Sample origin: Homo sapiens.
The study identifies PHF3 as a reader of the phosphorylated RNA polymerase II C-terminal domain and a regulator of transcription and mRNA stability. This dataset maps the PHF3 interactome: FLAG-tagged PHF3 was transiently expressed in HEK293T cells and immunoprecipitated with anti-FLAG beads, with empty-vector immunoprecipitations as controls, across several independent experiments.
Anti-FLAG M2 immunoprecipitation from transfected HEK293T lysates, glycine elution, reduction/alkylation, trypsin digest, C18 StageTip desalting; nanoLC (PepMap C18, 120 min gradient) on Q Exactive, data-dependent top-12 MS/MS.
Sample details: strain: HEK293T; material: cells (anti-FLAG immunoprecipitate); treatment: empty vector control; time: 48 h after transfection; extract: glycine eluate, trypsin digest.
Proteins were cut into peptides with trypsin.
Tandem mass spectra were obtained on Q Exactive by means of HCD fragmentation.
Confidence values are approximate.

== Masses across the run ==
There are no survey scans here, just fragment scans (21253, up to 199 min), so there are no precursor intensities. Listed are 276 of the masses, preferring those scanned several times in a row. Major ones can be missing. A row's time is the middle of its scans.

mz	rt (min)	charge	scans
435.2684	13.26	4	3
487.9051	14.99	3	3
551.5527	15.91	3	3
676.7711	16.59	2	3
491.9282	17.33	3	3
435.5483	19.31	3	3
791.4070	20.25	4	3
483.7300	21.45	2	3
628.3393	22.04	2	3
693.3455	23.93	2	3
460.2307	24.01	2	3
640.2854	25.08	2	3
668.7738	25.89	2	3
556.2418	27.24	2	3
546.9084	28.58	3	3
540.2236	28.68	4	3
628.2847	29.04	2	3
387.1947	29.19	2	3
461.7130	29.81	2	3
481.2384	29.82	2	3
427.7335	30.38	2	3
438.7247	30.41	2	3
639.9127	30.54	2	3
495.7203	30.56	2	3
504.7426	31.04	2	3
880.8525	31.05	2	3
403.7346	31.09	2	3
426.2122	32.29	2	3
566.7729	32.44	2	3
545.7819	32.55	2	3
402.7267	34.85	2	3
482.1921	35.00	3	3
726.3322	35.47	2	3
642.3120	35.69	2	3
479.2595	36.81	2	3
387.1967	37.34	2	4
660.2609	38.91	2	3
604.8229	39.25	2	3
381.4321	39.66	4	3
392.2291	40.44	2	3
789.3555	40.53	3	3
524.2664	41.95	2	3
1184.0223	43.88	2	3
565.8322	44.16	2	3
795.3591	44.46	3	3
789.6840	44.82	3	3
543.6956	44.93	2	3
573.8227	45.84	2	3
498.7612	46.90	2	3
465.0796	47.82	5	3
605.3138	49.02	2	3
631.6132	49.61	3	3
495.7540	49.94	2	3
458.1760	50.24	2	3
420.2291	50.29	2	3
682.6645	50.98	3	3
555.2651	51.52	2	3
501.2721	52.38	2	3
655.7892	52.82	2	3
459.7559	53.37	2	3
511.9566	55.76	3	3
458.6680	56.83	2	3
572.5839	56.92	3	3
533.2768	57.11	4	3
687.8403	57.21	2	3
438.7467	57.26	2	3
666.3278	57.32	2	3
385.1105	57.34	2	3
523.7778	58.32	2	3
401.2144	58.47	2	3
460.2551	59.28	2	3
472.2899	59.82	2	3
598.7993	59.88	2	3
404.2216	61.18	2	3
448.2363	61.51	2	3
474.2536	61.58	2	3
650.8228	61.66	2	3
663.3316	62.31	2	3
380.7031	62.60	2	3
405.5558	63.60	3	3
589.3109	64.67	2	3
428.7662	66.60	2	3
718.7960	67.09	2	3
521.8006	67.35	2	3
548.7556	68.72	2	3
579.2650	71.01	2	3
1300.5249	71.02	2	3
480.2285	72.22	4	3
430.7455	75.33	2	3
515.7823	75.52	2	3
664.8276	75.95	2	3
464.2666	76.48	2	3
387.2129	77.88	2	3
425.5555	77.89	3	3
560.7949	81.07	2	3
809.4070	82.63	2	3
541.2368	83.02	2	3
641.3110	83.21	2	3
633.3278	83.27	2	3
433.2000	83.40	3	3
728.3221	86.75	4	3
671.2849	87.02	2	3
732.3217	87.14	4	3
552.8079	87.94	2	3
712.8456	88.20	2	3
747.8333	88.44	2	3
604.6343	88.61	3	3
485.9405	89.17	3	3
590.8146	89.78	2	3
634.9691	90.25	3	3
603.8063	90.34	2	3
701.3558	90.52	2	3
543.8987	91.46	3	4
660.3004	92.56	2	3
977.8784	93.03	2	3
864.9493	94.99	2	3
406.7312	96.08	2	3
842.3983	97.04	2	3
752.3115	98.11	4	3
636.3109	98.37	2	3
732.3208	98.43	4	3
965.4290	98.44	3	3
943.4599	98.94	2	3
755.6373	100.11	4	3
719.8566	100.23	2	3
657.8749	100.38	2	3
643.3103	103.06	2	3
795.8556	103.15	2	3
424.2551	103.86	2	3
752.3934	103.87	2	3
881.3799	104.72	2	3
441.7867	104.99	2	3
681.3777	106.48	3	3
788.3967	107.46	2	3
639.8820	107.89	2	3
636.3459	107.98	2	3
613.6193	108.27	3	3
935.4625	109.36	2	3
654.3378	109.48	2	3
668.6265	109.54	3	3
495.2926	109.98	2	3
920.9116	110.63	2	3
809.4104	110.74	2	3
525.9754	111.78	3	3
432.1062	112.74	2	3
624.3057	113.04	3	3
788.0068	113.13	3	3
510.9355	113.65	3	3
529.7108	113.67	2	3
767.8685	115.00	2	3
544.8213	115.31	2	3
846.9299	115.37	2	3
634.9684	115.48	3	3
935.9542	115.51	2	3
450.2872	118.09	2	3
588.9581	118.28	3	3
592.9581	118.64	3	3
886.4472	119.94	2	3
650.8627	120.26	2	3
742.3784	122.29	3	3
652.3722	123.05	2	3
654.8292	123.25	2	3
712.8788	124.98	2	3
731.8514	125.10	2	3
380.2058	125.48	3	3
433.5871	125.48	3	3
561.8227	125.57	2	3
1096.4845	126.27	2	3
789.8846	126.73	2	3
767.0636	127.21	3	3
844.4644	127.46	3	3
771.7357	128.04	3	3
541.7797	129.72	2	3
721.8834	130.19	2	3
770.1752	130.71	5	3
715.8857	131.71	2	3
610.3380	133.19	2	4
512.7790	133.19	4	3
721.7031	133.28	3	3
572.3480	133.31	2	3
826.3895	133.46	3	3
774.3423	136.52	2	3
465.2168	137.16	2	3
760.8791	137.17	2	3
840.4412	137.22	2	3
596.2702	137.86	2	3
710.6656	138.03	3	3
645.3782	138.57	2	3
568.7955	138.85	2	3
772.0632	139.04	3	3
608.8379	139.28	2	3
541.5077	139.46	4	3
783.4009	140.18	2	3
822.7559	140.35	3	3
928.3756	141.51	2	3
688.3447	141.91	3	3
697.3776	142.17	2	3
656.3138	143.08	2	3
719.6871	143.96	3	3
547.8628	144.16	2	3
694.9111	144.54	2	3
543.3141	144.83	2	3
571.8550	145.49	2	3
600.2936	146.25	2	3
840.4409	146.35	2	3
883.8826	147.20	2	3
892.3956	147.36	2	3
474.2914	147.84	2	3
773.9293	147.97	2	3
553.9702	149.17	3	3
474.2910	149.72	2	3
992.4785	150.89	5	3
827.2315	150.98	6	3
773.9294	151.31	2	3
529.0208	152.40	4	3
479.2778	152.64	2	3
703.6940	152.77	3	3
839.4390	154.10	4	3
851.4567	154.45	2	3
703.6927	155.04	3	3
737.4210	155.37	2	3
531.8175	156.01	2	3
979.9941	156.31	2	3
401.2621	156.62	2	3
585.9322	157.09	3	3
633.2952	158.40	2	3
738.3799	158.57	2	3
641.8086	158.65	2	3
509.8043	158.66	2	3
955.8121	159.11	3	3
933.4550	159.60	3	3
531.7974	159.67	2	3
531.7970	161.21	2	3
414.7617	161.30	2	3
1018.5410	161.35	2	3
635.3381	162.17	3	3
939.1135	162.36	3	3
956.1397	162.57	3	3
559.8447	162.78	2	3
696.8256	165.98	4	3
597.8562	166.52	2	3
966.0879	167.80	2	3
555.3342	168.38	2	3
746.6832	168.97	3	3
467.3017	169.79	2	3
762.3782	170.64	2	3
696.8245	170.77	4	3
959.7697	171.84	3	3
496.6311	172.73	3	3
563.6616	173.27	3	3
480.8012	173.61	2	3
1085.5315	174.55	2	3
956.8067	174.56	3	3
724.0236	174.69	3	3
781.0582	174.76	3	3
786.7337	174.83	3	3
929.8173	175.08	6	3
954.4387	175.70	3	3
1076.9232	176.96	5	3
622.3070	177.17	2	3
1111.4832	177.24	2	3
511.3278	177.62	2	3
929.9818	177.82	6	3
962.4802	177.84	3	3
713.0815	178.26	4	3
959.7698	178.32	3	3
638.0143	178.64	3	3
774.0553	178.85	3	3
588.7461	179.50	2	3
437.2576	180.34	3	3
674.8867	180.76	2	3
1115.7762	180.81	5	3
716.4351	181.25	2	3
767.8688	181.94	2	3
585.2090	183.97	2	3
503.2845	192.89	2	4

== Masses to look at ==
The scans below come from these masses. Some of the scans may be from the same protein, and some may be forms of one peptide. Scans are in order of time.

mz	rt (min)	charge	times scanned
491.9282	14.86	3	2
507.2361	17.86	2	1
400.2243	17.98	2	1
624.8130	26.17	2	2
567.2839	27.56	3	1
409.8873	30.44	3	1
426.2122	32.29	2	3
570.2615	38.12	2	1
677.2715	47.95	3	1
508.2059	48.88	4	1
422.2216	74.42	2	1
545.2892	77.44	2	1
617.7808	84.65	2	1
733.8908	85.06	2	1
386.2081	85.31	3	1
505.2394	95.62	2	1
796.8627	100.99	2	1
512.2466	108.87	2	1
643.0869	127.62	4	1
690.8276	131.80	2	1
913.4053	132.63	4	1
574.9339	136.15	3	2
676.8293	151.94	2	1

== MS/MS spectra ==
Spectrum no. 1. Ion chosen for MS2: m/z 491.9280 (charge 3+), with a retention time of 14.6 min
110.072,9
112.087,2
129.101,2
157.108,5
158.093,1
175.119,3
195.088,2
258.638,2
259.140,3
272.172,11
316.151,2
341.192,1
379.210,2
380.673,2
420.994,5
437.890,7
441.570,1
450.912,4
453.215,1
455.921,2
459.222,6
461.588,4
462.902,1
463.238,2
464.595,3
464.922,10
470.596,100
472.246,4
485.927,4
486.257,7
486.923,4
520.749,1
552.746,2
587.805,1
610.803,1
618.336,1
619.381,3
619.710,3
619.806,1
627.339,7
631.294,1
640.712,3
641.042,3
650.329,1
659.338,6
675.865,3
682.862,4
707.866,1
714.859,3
Candidate peptides: {"RPAQSVNR[Dimethyl]GGM[Oxidation]TR": 0.30, "RP[Oxidation]AQSVNR[Dimethyl]GGMTR": 0.05}
Matched peaks (first sequence): Imm-R-NH3 112.087, y1-H2O 157.108, y1-NH3 158.093, y1 175.119, y2-NH3 259.140, precursor-CH4SO+++ 470.596, precursor-H2O+++ 485.927, precursor-NH3+++ 486.257, y11++ 610.803, y12-CH4SO++ 627.339, b12++ 650.329, y12++ 659.338

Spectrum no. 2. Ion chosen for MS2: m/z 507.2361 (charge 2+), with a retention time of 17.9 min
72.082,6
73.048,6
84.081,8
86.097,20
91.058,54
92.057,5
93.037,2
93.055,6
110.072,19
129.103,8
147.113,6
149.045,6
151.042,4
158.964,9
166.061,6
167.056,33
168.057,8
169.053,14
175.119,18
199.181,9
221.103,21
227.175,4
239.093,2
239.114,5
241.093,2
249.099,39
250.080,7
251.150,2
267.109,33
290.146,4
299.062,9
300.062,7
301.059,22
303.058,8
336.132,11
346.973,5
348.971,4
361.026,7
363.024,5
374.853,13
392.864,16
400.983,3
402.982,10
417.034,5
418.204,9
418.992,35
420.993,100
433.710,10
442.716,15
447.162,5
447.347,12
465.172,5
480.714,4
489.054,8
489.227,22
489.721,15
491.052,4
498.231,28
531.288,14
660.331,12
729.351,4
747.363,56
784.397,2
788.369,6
Candidate peptides: {"EHSELQDR": 0.99}
Matched peaks: Imm-L/I 86.097, Imm-H 110.072, y1 175.119, a2 239.114, b2-H2O 249.099, b2 267.109, y2 290.146, b3-H2O 336.132, y3 418.204, y7-H2O++ 433.710, y7++ 442.716, b4-H2O 465.172, precursor-H2O++ 498.231, y4 531.288, y5 660.331, y6-H2O 729.351, y6 747.363

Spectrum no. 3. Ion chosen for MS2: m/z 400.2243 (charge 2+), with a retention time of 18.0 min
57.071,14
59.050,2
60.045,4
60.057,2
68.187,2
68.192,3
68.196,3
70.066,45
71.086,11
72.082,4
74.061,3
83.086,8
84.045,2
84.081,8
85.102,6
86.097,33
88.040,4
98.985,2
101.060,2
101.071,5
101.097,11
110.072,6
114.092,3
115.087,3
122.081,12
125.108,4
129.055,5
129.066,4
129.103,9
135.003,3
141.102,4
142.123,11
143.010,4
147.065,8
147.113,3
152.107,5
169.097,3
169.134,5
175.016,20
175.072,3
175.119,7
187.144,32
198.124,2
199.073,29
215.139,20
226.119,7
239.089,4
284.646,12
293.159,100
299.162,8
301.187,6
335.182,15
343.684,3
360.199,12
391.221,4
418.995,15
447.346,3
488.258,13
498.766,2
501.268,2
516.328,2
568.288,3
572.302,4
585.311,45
Candidate peptides: {"LTPQGQR": 0.99}
Matched peaks: Imm-P 70.066, Imm-T 74.061, Imm-Q-NH3 84.045, Imm-L/I 86.097, Imm-Q 101.071, y1 175.119, a2 187.144, int. PQ-CO 198.124, b2 215.139, int. PQ 226.119, y5-NH3++ 284.646, y5++ 293.159, y6++ 343.684, y3 360.199, precursor-H2O++ 391.221, y4 488.258, y5-NH3 568.288, y5 585.311

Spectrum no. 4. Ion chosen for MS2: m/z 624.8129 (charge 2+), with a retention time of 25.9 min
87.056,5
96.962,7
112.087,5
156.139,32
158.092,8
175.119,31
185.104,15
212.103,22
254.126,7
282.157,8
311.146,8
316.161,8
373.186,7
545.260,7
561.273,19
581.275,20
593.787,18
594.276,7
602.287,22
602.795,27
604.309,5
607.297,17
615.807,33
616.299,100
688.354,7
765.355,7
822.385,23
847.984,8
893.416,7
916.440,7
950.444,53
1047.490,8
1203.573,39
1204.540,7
Candidate peptides: {"NR[Dimethyl]GAGGFGGGGGTR": 0.90}
Matched peaks: a1 87.056, Imm-R-NH3 112.087, y1-NH3 158.092, y1 175.119, b2-NH3 282.157, y3-NH3 316.161, b8++ 373.186, y7 561.273, precursor-H2O++ 615.807, precursor-NH3++ 616.299, b7 688.354, y9 765.355, y10 822.385, y11 893.416, b11 916.440, y12 950.444

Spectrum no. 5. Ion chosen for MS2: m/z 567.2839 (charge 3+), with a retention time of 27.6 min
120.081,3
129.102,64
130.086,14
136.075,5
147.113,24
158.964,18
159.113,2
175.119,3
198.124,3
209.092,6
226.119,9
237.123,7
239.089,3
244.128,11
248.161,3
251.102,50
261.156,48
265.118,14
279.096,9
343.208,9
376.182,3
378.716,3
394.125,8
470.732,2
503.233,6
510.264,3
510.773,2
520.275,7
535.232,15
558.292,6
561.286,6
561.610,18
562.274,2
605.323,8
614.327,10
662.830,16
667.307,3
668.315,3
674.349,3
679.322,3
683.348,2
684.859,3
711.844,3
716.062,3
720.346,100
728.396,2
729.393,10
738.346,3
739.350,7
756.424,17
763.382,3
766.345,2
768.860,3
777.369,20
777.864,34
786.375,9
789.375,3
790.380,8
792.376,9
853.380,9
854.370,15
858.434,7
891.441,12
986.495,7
Candidate peptides: {"VSRPENEQLRN[Deamidated]DNK": 0.98}
Matched peaks: y1-H2O 129.102, y1-NH3 130.086, y1 147.113, a2 159.113, y2-NH3 244.128, y2 261.156, b3 343.208, y3 376.182, b8++ 470.732, precursor-H2O+++ 561.286, precursor-NH3+++ 561.610, b10++ 605.323, b11++ 662.830, y11++ 679.322, b6 683.348, b12++ 720.346, b13-NH3++ 768.860, b13++ 777.369, b13++ M+1 777.864, y13-NH3++ 792.376

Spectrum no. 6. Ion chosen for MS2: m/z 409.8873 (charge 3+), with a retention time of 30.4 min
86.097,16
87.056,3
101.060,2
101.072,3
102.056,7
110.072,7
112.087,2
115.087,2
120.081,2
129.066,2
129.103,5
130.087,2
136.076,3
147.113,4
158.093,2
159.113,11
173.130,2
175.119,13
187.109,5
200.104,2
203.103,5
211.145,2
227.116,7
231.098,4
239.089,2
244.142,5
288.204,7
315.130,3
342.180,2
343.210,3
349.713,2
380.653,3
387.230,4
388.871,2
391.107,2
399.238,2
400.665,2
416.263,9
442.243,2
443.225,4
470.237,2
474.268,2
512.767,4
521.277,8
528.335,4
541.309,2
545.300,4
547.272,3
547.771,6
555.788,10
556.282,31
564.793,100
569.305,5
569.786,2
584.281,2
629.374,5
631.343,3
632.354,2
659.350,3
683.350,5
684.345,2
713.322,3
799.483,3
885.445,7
Against scan 5, this peptide measures about 472.19 Da lighter. Shared peaks include scan 5's b3 and b6. Shifted by that mass, divided by the ion's charge: scan 5's y11++ to 443.225 (y7++ here).
Candidate peptides: {"VSRPENEQLR": 0.99}
Matched peaks: Imm-L/I 86.097, Imm-N 87.056, Imm-Q 101.072, Imm-E 102.056, Imm-R-NH3 112.087, y1-NH3 158.093, a2 159.113, y1 175.119, b2 187.109, int. SR 244.142, y2 288.204, b6++ 342.180, b3 343.210, y3-NH3 399.238, y3 416.263, y7++ 443.225, int. SRPE 470.237, y8-NH3++ 512.767, y8++ 521.277, a5 541.309, y4 545.300, y9-H2O++ 555.788, y9-NH3++ 556.282, y9++ 564.793, b5 569.305, y5 659.350, b6 683.350, y7 885.445

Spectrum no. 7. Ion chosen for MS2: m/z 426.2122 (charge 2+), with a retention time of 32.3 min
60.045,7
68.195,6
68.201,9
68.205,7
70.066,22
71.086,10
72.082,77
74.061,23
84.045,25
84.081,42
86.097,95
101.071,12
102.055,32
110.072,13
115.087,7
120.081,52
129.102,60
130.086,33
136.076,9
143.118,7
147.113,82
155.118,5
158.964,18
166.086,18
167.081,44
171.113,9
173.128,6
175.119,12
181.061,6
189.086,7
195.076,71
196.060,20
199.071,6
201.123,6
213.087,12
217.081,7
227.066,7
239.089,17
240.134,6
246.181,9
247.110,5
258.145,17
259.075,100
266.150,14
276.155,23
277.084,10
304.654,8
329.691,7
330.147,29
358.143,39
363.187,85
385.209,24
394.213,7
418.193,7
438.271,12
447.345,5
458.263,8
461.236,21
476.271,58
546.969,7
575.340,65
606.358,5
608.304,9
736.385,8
Candidate peptides: {"EM[Oxidation]VLSEK": 0.99}
Matched peaks: Imm-S 60.045, Imm-V 72.082, Imm-E-H2O 84.045, Imm-K-NH3 84.081, Imm-L/I 86.097, a1 102.055, y1-H2O 129.102, y1-NH3 130.086, y1 147.113, int. LS-CO 173.128, int. SE-CO 189.086, int. SE-H2O 199.071, int. LS 201.123, b2-CH4SO 213.087, int. SE 217.081, int. M[Oxidation]V 247.110, y2-H2O 258.145, b2-H2O 259.075, y2 276.155, b2 277.084, b3-H2O 358.143, y3 363.187, precursor-CH4SO++ 394.213, y4-H2O 458.263, y4 476.271, y5 575.340

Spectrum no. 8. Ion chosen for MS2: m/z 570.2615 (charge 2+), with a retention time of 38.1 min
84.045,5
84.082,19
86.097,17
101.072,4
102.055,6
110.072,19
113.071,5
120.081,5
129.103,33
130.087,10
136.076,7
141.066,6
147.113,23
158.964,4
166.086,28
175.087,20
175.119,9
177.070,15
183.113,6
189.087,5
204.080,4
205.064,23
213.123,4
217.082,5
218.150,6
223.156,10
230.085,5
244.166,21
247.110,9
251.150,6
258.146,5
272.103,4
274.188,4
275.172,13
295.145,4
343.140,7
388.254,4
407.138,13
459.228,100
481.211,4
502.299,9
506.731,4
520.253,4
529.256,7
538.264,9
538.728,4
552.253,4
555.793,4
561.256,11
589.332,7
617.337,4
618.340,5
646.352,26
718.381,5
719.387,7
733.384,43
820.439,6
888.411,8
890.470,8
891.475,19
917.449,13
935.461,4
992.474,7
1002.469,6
Candidate peptides: {"M[Oxidation]GW[Oxidation]SGSGGLGAK": 0.90}
Matched peaks: Imm-K-NH3 84.082, Imm-L/I 86.097, y1-H2O 129.103, y1-NH3 130.087, b2-CH4SO 141.066, y1 147.113, a2 177.070, b2 205.064, y2 218.150, y3-NH3 258.146, y3 275.172, b3-CH4SO 343.140, y4 388.254, b3 407.138, y10-H2O++ 459.228, y6 502.299, precursor-CH4SO++ 538.264, precursor-H2O++ 561.256, y7 589.332, y8 646.352, y9 733.384, y10-H2O 917.449, y10 935.461, y11 992.474

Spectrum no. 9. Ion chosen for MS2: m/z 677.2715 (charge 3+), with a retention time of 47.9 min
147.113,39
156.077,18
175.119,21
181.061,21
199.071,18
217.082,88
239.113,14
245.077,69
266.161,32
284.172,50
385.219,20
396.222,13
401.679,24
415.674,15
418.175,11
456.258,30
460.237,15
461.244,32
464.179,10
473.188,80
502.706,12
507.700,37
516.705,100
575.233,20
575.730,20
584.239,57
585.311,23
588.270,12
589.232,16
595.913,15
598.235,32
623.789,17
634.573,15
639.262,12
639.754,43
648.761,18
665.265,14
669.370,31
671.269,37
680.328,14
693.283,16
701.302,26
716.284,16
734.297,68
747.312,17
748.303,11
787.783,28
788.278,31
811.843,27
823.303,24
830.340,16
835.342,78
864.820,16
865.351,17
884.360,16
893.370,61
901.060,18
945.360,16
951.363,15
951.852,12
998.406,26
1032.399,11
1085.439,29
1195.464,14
Candidate peptides: {"DEYERHN[Deamidated]SYTC[Methylthio]EATHK": 0.99}
Matched peaks: y1 147.113, a2 217.082, int. TH 239.113, b2 245.077, y2-H2O 266.161, y2 284.172, y3 385.219, b6++ 415.674, y7++ 418.175, y4 456.258, b7-H2O++ 464.179, b7++ 473.188, b8-H2O++ 507.700, b8++ 516.705, b9-H2O++ 589.232, y14+++ 595.913, b9++ 598.235, b10-H2O++ 639.754, b10++ 648.761, precursor-H2O+++ 671.269, b5 693.283, y6-H2O 716.284, y6 734.297, y12++ 747.312, b12++ 787.783, b12++ M+1 788.278, y13++ 811.843, b13++ 823.303, b6 830.340, y7 835.342, b14-H2O++ 864.820, y14-H2O++ 884.360, y14++ 893.370, b7 945.360, y8 998.406, b8 1032.399, y9 1085.439, b9 1195.464

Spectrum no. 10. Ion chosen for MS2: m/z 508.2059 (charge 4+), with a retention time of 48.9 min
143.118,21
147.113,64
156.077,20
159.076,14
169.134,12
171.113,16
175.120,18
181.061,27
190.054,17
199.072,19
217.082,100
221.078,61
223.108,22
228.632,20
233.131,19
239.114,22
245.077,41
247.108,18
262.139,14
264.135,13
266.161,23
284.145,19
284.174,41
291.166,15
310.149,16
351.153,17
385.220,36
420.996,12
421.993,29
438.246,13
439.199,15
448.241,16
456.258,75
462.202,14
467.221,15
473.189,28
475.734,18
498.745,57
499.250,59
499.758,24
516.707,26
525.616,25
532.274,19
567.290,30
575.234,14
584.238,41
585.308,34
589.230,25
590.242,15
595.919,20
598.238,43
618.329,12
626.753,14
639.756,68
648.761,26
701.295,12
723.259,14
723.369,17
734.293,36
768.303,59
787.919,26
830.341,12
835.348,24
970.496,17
The same neutral mass as scan 9, in a different charge state. Recurring here: scan 9's b10++, y1, y2, y3, y4, y6, y7 and y14+++.
Candidate peptides: {"DEYERHN[Deamidated]SYTC[Methylthio]EATHK": 0.90}
Matched peaks: y1 147.113, a2 217.082, y4++ 228.632, int. TH 239.114, b2 245.077, y2-H2O 266.161, y5-H2O++ 284.145, y2 284.174, y3 385.220, y4-H2O 438.246, y4 456.258, b7++ 473.189, b8++ 516.707, y5-H2O 567.290, y5 585.308, b9-H2O++ 589.230, y14+++ 595.919, b9++ 598.238, b10-H2O++ 639.756, b10++ 648.761, b11++ 723.259, y6 734.293, b6 830.341, y7 835.348

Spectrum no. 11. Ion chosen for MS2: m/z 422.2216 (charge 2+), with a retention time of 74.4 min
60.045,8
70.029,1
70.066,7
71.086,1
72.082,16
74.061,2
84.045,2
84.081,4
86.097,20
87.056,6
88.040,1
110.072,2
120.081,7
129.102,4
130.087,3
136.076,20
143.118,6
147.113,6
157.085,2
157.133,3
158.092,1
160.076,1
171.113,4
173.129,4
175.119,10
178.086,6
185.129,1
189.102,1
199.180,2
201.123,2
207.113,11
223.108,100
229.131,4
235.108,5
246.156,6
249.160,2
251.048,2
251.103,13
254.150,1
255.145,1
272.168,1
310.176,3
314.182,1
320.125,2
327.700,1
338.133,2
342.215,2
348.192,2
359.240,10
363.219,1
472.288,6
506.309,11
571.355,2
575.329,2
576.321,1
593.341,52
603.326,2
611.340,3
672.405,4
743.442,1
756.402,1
Candidate peptides: {"SYSFIAR": 0.99}
Matched peaks: a1 60.045, Imm-L/I 86.097, Imm-F 120.081, Imm-Y 136.076, int. IA-CO 157.133, y1-NH3 158.092, y1 175.119, int. IA 185.129, int. SF-CO 207.113, a2 223.108, y2-NH3 229.131, int. SF 235.108, y2 246.156, b2 251.103, b3-H2O 320.125, b3 338.133, y3-NH3 342.215, int. SFI 348.192, y3 359.240, y4 506.309, y5-H2O 575.329, y5 593.341, y6 756.402

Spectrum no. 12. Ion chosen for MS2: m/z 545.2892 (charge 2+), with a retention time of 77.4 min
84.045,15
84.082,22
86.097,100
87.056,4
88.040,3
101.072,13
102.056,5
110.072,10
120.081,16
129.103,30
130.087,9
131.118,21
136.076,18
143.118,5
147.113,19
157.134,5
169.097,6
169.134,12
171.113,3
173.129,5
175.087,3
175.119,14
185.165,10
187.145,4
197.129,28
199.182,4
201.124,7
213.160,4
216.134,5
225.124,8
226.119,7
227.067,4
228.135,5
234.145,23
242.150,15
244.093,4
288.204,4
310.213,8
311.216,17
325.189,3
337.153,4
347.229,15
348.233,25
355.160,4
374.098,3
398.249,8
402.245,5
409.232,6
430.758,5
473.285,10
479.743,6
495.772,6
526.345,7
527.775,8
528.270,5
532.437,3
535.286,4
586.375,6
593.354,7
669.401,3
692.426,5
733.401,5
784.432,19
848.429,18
Candidate peptides: {"LQDM[Oxidation]LANLR": 0.99}
Matched peaks: Imm-Q-NH3 84.045, Imm-L/I 86.097, Imm-N 87.056, Imm-D 88.040, Imm-Q 101.072, y1 175.119, b2-NH3 225.124, b2 242.150, y2 288.204, y3 402.245, y4 473.285, y8-H2O++ 479.743, y5 586.375, y6-CH4SO 669.401, y6 733.401, y7-CH4SO 784.432, y7 848.429

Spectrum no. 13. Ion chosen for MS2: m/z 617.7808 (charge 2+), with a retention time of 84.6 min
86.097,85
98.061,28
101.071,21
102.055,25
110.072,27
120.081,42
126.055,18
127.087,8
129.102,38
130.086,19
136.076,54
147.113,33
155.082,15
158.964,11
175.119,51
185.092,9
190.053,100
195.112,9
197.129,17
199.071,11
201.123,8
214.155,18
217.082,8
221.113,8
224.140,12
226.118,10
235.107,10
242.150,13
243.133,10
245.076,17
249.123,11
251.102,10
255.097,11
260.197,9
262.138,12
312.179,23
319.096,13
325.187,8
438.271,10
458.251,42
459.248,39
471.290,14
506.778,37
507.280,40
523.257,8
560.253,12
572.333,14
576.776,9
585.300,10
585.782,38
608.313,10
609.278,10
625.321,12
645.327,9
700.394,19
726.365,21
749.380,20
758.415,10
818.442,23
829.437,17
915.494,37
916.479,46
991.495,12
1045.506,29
Candidate peptides: {"[Acetyl]-M[Oxidation]ESEQLFHR": 0.99}
Matched peaks: Imm-L/I 86.097, Imm-Q 101.071, Imm-E 102.055, Imm-H 110.072, Imm-F 120.081, y1 175.119, b1 190.053, b2-CH4SO 255.097, y2 312.179, b2 319.096, y3 459.248, y8++ 523.257, y4 572.333, precursor-CH4SO++ 585.782, precursor-NH3++ 609.278, y5 700.394, y6 829.437, y7 916.479, y8 1045.506

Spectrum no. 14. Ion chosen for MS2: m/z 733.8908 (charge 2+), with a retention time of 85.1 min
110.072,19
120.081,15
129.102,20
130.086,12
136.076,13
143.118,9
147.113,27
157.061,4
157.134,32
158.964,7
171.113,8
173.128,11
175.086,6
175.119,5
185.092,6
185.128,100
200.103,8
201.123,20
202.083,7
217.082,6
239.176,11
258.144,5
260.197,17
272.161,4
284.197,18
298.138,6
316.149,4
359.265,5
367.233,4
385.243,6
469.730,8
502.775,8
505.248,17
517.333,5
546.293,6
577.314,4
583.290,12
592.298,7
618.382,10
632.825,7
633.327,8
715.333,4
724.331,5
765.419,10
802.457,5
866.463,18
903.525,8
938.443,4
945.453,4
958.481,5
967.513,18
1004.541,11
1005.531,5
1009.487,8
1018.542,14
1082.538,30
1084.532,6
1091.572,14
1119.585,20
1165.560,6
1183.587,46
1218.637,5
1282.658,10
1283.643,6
Candidate peptides: {"LAVTN[Deamidated]TTM[Oxidation]TGTVLK": 0.99}
Matched peaks: y1-H2O 129.102, y1-NH3 130.086, int. AV-CO 143.118, y1 147.113, a2 157.134, int. AV 171.113, int. VT-CO 173.128, b2 185.128, int. VT 201.123, int. TN[Deamidated] 217.082, int. GTV 258.144, y2 260.197, int. AVT 272.161, b3 284.197, int. VTN[Deamidated]-H2O 298.138, int. VTN[Deamidated] 316.149, y3 359.265, b4-H2O 367.233, b4 385.243, y5 517.333, y11-H2O++ 583.290, y11++ 592.298, y6 618.382, y12-H2O++ 632.825, y12-H2O++ M+1 633.327, y7 765.419, y8 866.463, y9 967.513, y10-CH4SO 1018.542, y10 1082.538, y11-CH4SO 1119.585, y11 1183.587, y12 1282.658

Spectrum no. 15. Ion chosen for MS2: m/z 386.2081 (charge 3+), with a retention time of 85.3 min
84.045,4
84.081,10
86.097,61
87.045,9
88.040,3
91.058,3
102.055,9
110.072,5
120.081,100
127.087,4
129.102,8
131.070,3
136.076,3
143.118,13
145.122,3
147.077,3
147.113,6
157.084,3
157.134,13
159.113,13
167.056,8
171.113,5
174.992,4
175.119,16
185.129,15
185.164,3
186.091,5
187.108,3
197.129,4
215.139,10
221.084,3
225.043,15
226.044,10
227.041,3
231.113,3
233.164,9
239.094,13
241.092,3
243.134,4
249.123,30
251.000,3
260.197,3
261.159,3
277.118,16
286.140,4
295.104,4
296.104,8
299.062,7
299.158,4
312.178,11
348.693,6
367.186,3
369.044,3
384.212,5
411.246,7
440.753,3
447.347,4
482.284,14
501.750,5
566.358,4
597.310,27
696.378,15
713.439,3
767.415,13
Candidate peptides: {"FELAVDAVHR": 0.99}
Matched peaks: Imm-E-H2O 84.045, Imm-L/I 86.097, Imm-D 88.040, Imm-E 102.055, Imm-H 110.072, Imm-F 120.081, int. AV-CO 143.118, int. LA-CO 157.134, int. AV 171.113, y1 175.119, int. LA 185.129, int. EL-CO 215.139, int. EL 243.134, a2 249.123, b2 277.118, int. AVD 286.140, y5++ 299.158, y2 312.178, y6++ 348.693, y7++ 384.212, y3 411.246, y8++ 440.753, y4 482.284, y5 597.310, y6 696.378, y7 767.415

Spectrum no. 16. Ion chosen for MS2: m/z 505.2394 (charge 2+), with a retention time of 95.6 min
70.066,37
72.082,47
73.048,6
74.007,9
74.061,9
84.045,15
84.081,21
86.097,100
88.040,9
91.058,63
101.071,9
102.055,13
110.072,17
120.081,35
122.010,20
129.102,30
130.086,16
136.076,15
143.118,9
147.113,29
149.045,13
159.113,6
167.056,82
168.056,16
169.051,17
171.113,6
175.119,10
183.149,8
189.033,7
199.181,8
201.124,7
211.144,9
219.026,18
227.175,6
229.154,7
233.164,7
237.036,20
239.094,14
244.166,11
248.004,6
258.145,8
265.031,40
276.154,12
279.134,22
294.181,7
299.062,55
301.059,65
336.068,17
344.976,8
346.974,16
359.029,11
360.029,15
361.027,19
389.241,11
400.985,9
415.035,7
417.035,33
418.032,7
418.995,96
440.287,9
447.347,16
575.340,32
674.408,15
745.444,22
Candidate peptides: {"C[Methylthio]DAVSVLEK": 0.99}
Matched peaks: Imm-V 72.082, Imm-E-H2O 84.045, Imm-K-NH3 84.081, Imm-L/I 86.097, Imm-D 88.040, Imm-E 102.055, a1 122.010, y1-H2O 129.102, y1-NH3 130.086, y1 147.113, a2 237.036, y2-H2O 258.145, b2 265.031, y2 276.154, b3 336.068, y3 389.241, y5 575.340, y6 674.408, y7 745.444

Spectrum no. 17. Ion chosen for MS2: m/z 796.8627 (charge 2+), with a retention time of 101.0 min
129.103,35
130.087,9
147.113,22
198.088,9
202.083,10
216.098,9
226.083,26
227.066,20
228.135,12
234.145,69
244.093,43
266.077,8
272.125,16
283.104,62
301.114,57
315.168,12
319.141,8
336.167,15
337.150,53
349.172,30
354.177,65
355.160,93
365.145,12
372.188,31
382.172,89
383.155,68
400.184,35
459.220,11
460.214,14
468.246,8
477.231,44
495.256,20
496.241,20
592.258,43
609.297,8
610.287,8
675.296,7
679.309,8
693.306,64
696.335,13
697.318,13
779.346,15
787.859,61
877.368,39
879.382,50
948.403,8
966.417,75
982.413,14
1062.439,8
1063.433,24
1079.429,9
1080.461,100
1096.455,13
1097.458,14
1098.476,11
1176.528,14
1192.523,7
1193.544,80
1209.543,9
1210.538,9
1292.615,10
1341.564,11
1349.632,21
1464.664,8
Candidate peptides: none found

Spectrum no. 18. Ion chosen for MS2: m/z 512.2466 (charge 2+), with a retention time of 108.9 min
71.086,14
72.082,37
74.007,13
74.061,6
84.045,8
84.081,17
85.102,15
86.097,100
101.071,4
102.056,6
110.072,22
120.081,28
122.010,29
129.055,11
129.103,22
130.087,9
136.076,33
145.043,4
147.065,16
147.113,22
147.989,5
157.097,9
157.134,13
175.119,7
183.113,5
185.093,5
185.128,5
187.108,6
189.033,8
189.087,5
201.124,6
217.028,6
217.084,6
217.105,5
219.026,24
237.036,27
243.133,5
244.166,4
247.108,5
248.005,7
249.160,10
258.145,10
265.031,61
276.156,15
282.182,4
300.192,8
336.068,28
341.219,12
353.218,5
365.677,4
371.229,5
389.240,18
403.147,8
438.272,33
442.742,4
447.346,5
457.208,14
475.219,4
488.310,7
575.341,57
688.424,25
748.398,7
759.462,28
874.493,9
Candidate peptides: {"C[Methylthio]DAISVLEK": 0.99}
Matched peaks: Imm-V 72.082, Imm-E-H2O 84.045, Imm-K-NH3 84.081, Imm-L/I 86.097, Imm-E 102.056, a1 122.010, y1-H2O 129.103, y1-NH3 130.087, y1 147.113, int. AI-CO 157.134, int. IS-H2O 183.113, int. AI 185.128, int. SV 187.108, int. IS 201.124, a2 237.036, int. LE 243.133, y2-H2O 258.145, b2 265.031, y2 276.156, int. ISV-H2O 282.182, int. ISV 300.192, b3 336.068, y3-H2O 371.229, y3 389.240, y4 488.310, y5 575.341, y6 688.424, y7 759.462, y8 874.493

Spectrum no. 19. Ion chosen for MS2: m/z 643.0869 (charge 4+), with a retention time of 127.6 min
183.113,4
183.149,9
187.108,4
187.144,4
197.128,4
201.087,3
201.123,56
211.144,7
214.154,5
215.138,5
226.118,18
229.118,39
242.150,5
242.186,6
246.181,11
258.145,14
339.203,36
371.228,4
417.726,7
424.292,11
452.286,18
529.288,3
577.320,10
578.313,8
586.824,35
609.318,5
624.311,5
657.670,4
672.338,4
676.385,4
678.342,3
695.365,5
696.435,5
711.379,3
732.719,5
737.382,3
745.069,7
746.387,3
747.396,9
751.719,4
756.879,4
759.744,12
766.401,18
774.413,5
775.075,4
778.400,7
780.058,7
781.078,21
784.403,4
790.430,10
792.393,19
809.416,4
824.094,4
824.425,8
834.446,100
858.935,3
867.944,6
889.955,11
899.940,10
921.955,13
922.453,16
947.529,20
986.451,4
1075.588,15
Candidate peptides: no reliable match

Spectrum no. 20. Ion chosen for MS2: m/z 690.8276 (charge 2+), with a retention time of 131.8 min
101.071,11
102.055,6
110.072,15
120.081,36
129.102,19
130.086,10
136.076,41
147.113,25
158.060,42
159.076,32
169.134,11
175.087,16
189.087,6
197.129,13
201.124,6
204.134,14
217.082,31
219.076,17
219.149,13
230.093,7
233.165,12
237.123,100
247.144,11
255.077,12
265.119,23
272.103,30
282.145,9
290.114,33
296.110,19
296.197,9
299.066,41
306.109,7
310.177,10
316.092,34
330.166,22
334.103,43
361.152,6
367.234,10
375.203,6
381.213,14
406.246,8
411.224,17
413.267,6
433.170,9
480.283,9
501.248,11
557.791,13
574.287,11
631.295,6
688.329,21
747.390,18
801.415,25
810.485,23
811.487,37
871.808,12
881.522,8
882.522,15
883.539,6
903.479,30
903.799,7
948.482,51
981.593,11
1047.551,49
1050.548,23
Candidate peptides: {"DW[Dioxidation]VFINYTYK": 0.70, "DW[Dioxidation]VFLNYTYK": 0.15}
Matched peaks (first sequence): Imm-F 120.081, y1-H2O 129.102, y1-NH3 130.086, Imm-Y 136.076, y1 147.113, a2 306.109, y2 310.177, b2-H2O 316.092, b2 334.103, int. FIN 375.203, y3 411.224, b3 433.170, y4 574.287, y5 688.329, y6 801.415, y7 948.482, y8 1047.551

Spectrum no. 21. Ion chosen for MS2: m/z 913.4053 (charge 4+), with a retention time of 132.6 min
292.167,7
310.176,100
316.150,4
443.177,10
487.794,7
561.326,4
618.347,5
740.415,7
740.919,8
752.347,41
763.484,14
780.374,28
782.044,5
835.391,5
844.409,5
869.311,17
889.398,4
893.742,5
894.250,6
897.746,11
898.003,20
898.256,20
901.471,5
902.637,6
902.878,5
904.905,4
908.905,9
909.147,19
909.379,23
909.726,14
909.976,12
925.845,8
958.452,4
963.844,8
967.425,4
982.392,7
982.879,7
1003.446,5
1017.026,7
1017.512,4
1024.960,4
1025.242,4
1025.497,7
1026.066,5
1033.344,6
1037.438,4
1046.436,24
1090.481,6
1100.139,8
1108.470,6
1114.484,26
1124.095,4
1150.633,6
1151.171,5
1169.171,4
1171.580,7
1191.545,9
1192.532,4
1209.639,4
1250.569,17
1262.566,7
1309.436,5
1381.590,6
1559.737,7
Candidate peptides: {"SIDDTSNFDEFPESDILKPTVATSNHPETDYK and a calcium ion in place of two protons (+37.947 Da), position not fixed by the fragments": 0.40}
Matched peaks: y2-H2O 292.167, y2 310.176, b3 316.150, int. PETD 443.177, y6 752.347, y14++ 780.374, y7 889.398, precursor-H2O++++ 908.905, precursor-NH3++++ 909.147, y8 1003.446, b9 1033.344, b18-H2O++ 1037.438, b18++ 1046.436, y9 1090.481, b30+++ 1114.484, y21++ 1171.580, y11 1262.566, y14 1559.737

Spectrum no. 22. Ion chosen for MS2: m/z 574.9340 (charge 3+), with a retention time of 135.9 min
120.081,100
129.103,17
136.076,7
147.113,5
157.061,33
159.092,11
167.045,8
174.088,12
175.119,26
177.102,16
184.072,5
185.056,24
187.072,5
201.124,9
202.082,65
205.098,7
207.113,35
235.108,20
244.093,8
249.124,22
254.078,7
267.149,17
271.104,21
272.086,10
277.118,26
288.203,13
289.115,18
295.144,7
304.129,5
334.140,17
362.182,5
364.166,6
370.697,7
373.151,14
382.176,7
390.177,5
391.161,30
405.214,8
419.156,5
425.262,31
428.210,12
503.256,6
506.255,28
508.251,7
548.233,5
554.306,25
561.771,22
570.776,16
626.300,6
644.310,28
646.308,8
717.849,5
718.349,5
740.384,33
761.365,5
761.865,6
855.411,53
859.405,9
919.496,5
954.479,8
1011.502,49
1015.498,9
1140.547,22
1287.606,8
Candidate peptides: {"SNSFFEGVDWEHIR": 0.99}
Matched peaks: Imm-F 120.081, Imm-W 159.092, a2 174.088, y1 175.119, b2-H2O 184.072, b2-NH3 185.056, int. EG 187.072, b2 202.082, int. SF-CO 207.113, int. SF 235.108, int. FE-CO 249.124, int. FF-CO 267.149, b3-H2O 271.104, b3-NH3 272.086, int. FE 277.118, y2 288.203, b3 289.115, int. FF 295.144, int. FEG 334.140, y5-NH3++ 362.182, int. SFF-H2O 364.166, y5++ 370.697, int. SFF 382.176, b4-NH3 419.156, y3 425.262, y6++ 428.210, y8++ 506.255, y4 554.306, y9-H2O++ 561.771, y9++ 570.776, y10++ 644.310, y11++ 717.849, y11++ M+1 718.349, y5 740.384, y12++ 761.365, y12++ M+1 761.865, y6 855.411, y7 954.479, y8 1011.502, y9 1140.547, y10 1287.606

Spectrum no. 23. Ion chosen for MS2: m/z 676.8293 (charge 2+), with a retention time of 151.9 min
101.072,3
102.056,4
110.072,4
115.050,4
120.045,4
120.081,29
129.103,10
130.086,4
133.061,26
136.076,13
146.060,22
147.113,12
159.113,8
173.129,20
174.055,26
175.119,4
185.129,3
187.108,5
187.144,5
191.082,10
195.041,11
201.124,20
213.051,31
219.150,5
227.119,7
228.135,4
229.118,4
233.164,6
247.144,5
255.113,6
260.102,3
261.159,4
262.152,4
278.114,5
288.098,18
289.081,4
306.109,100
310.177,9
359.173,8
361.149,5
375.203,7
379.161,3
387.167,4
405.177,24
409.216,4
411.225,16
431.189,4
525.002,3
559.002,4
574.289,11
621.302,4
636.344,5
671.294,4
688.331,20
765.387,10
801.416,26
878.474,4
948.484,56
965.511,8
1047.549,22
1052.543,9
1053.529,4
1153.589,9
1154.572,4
Candidate peptides: {"DW[Trp->Kynurenin]VFINYTYK": 0.70, "DW[Trp->Kynurenin]VFLNYTYK": 0.15}
Matched peaks (first sequence): Imm-F 120.081, y1-H2O 129.103, y1-NH3 130.086, Imm-Y 136.076, y1 147.113, int. VF-CO 219.150, int. IN 228.135, int. FI-CO 233.164, int. VF 247.144, int. FI 261.159, a2 278.114, b2-H2O 288.098, b2 306.109, y2 310.177, int. NYT-H2O 361.149, int. FIN 375.203, int. NYT 379.161, b3-H2O 387.167, b3 405.177, y3 411.225, y4 574.289, y5 688.331, y6 801.416, y7 948.484, y8 1047.549

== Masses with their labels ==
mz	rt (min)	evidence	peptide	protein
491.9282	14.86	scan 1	RPAQSVNR[Dimethyl]GGM[Oxidation]TR (only a guess)	ALYREF, if the peptide is right
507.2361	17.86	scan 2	EHSELQDR	BCAP29
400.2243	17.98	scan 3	LTPQGQR	RPS19
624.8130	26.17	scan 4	NR[Dimethyl]GAGGFGGGGGTR	ALYREF
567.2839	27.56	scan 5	VSRPENEQLRN[Deamidated]DNK	LSM14A
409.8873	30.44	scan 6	VSRPENEQLR	LSM14A
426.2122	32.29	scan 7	EM[Oxidation]VLSEK	MAGT1 (or a close relative)
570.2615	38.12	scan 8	M[Oxidation]GW[Oxidation]SGSGGLGAK	CHERP
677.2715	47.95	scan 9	DEYERHN[Deamidated]SYTC[Methylthio]EATHK	-
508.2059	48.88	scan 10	DEYERHN[Deamidated]SYTC[Methylthio]EATHK	-
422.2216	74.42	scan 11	SYSFIAR	CHERP
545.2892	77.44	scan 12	LQDM[Oxidation]LANLR	STRN
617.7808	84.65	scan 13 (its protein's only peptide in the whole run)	[Acetyl]-M[Oxidation]ESEQLFHR	CLCN3 (rests on one peptide)
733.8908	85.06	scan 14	LAVTN[Deamidated]TTM[Oxidation]TGTVLK	STIM1
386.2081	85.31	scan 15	FELAVDAVHR	ATXN2L
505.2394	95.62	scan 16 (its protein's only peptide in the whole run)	C[Methylthio]DAVSVLEK	DYNC1LI2 (rests on one peptide)
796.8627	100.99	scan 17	unknown	-
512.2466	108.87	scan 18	C[Methylthio]DAISVLEK	DYNC1LI1
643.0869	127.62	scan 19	unknown	-
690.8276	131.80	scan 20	DW[Dioxidation]VFINYTYK (I or L uncertain)	STK38 (or a close relative)
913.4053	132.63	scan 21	SIDDTSNFDEFPESDILKPTVATSNHPETDYK with a calcium ion in place of two protons (+37.947 Da); the site is not settled (only a guess)	STK38, if the peptide is right
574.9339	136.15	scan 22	SNSFFEGVDWEHIR	STK38
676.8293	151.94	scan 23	DW[Trp->Kynurenin]VFINYTYK (I or L uncertain)	STK38 (or a close relative)

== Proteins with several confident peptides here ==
- Scans 5 and 6: 2 peptides of Protein LSM14 homolog A (LSM14A, Q8ND56). These scans cover residues 244-257 of its 463 residues.
- Scans 8 and 11: 2 peptides of Calcium homeostasis endoplasmic reticulum protein (CHERP, Q8IWX8). These scans cover residues 852-863 and 902-908 of its 916 residues.
- Scans 20, 22 and 23: 2 peptides of Serine/threonine-protein kinase 38 (STK38, Q15208). These scans cover residues 378-391 and 437-446 of its 465 residues. 1 of the peptides could also come from a close relative. Scan 21 may belong here too.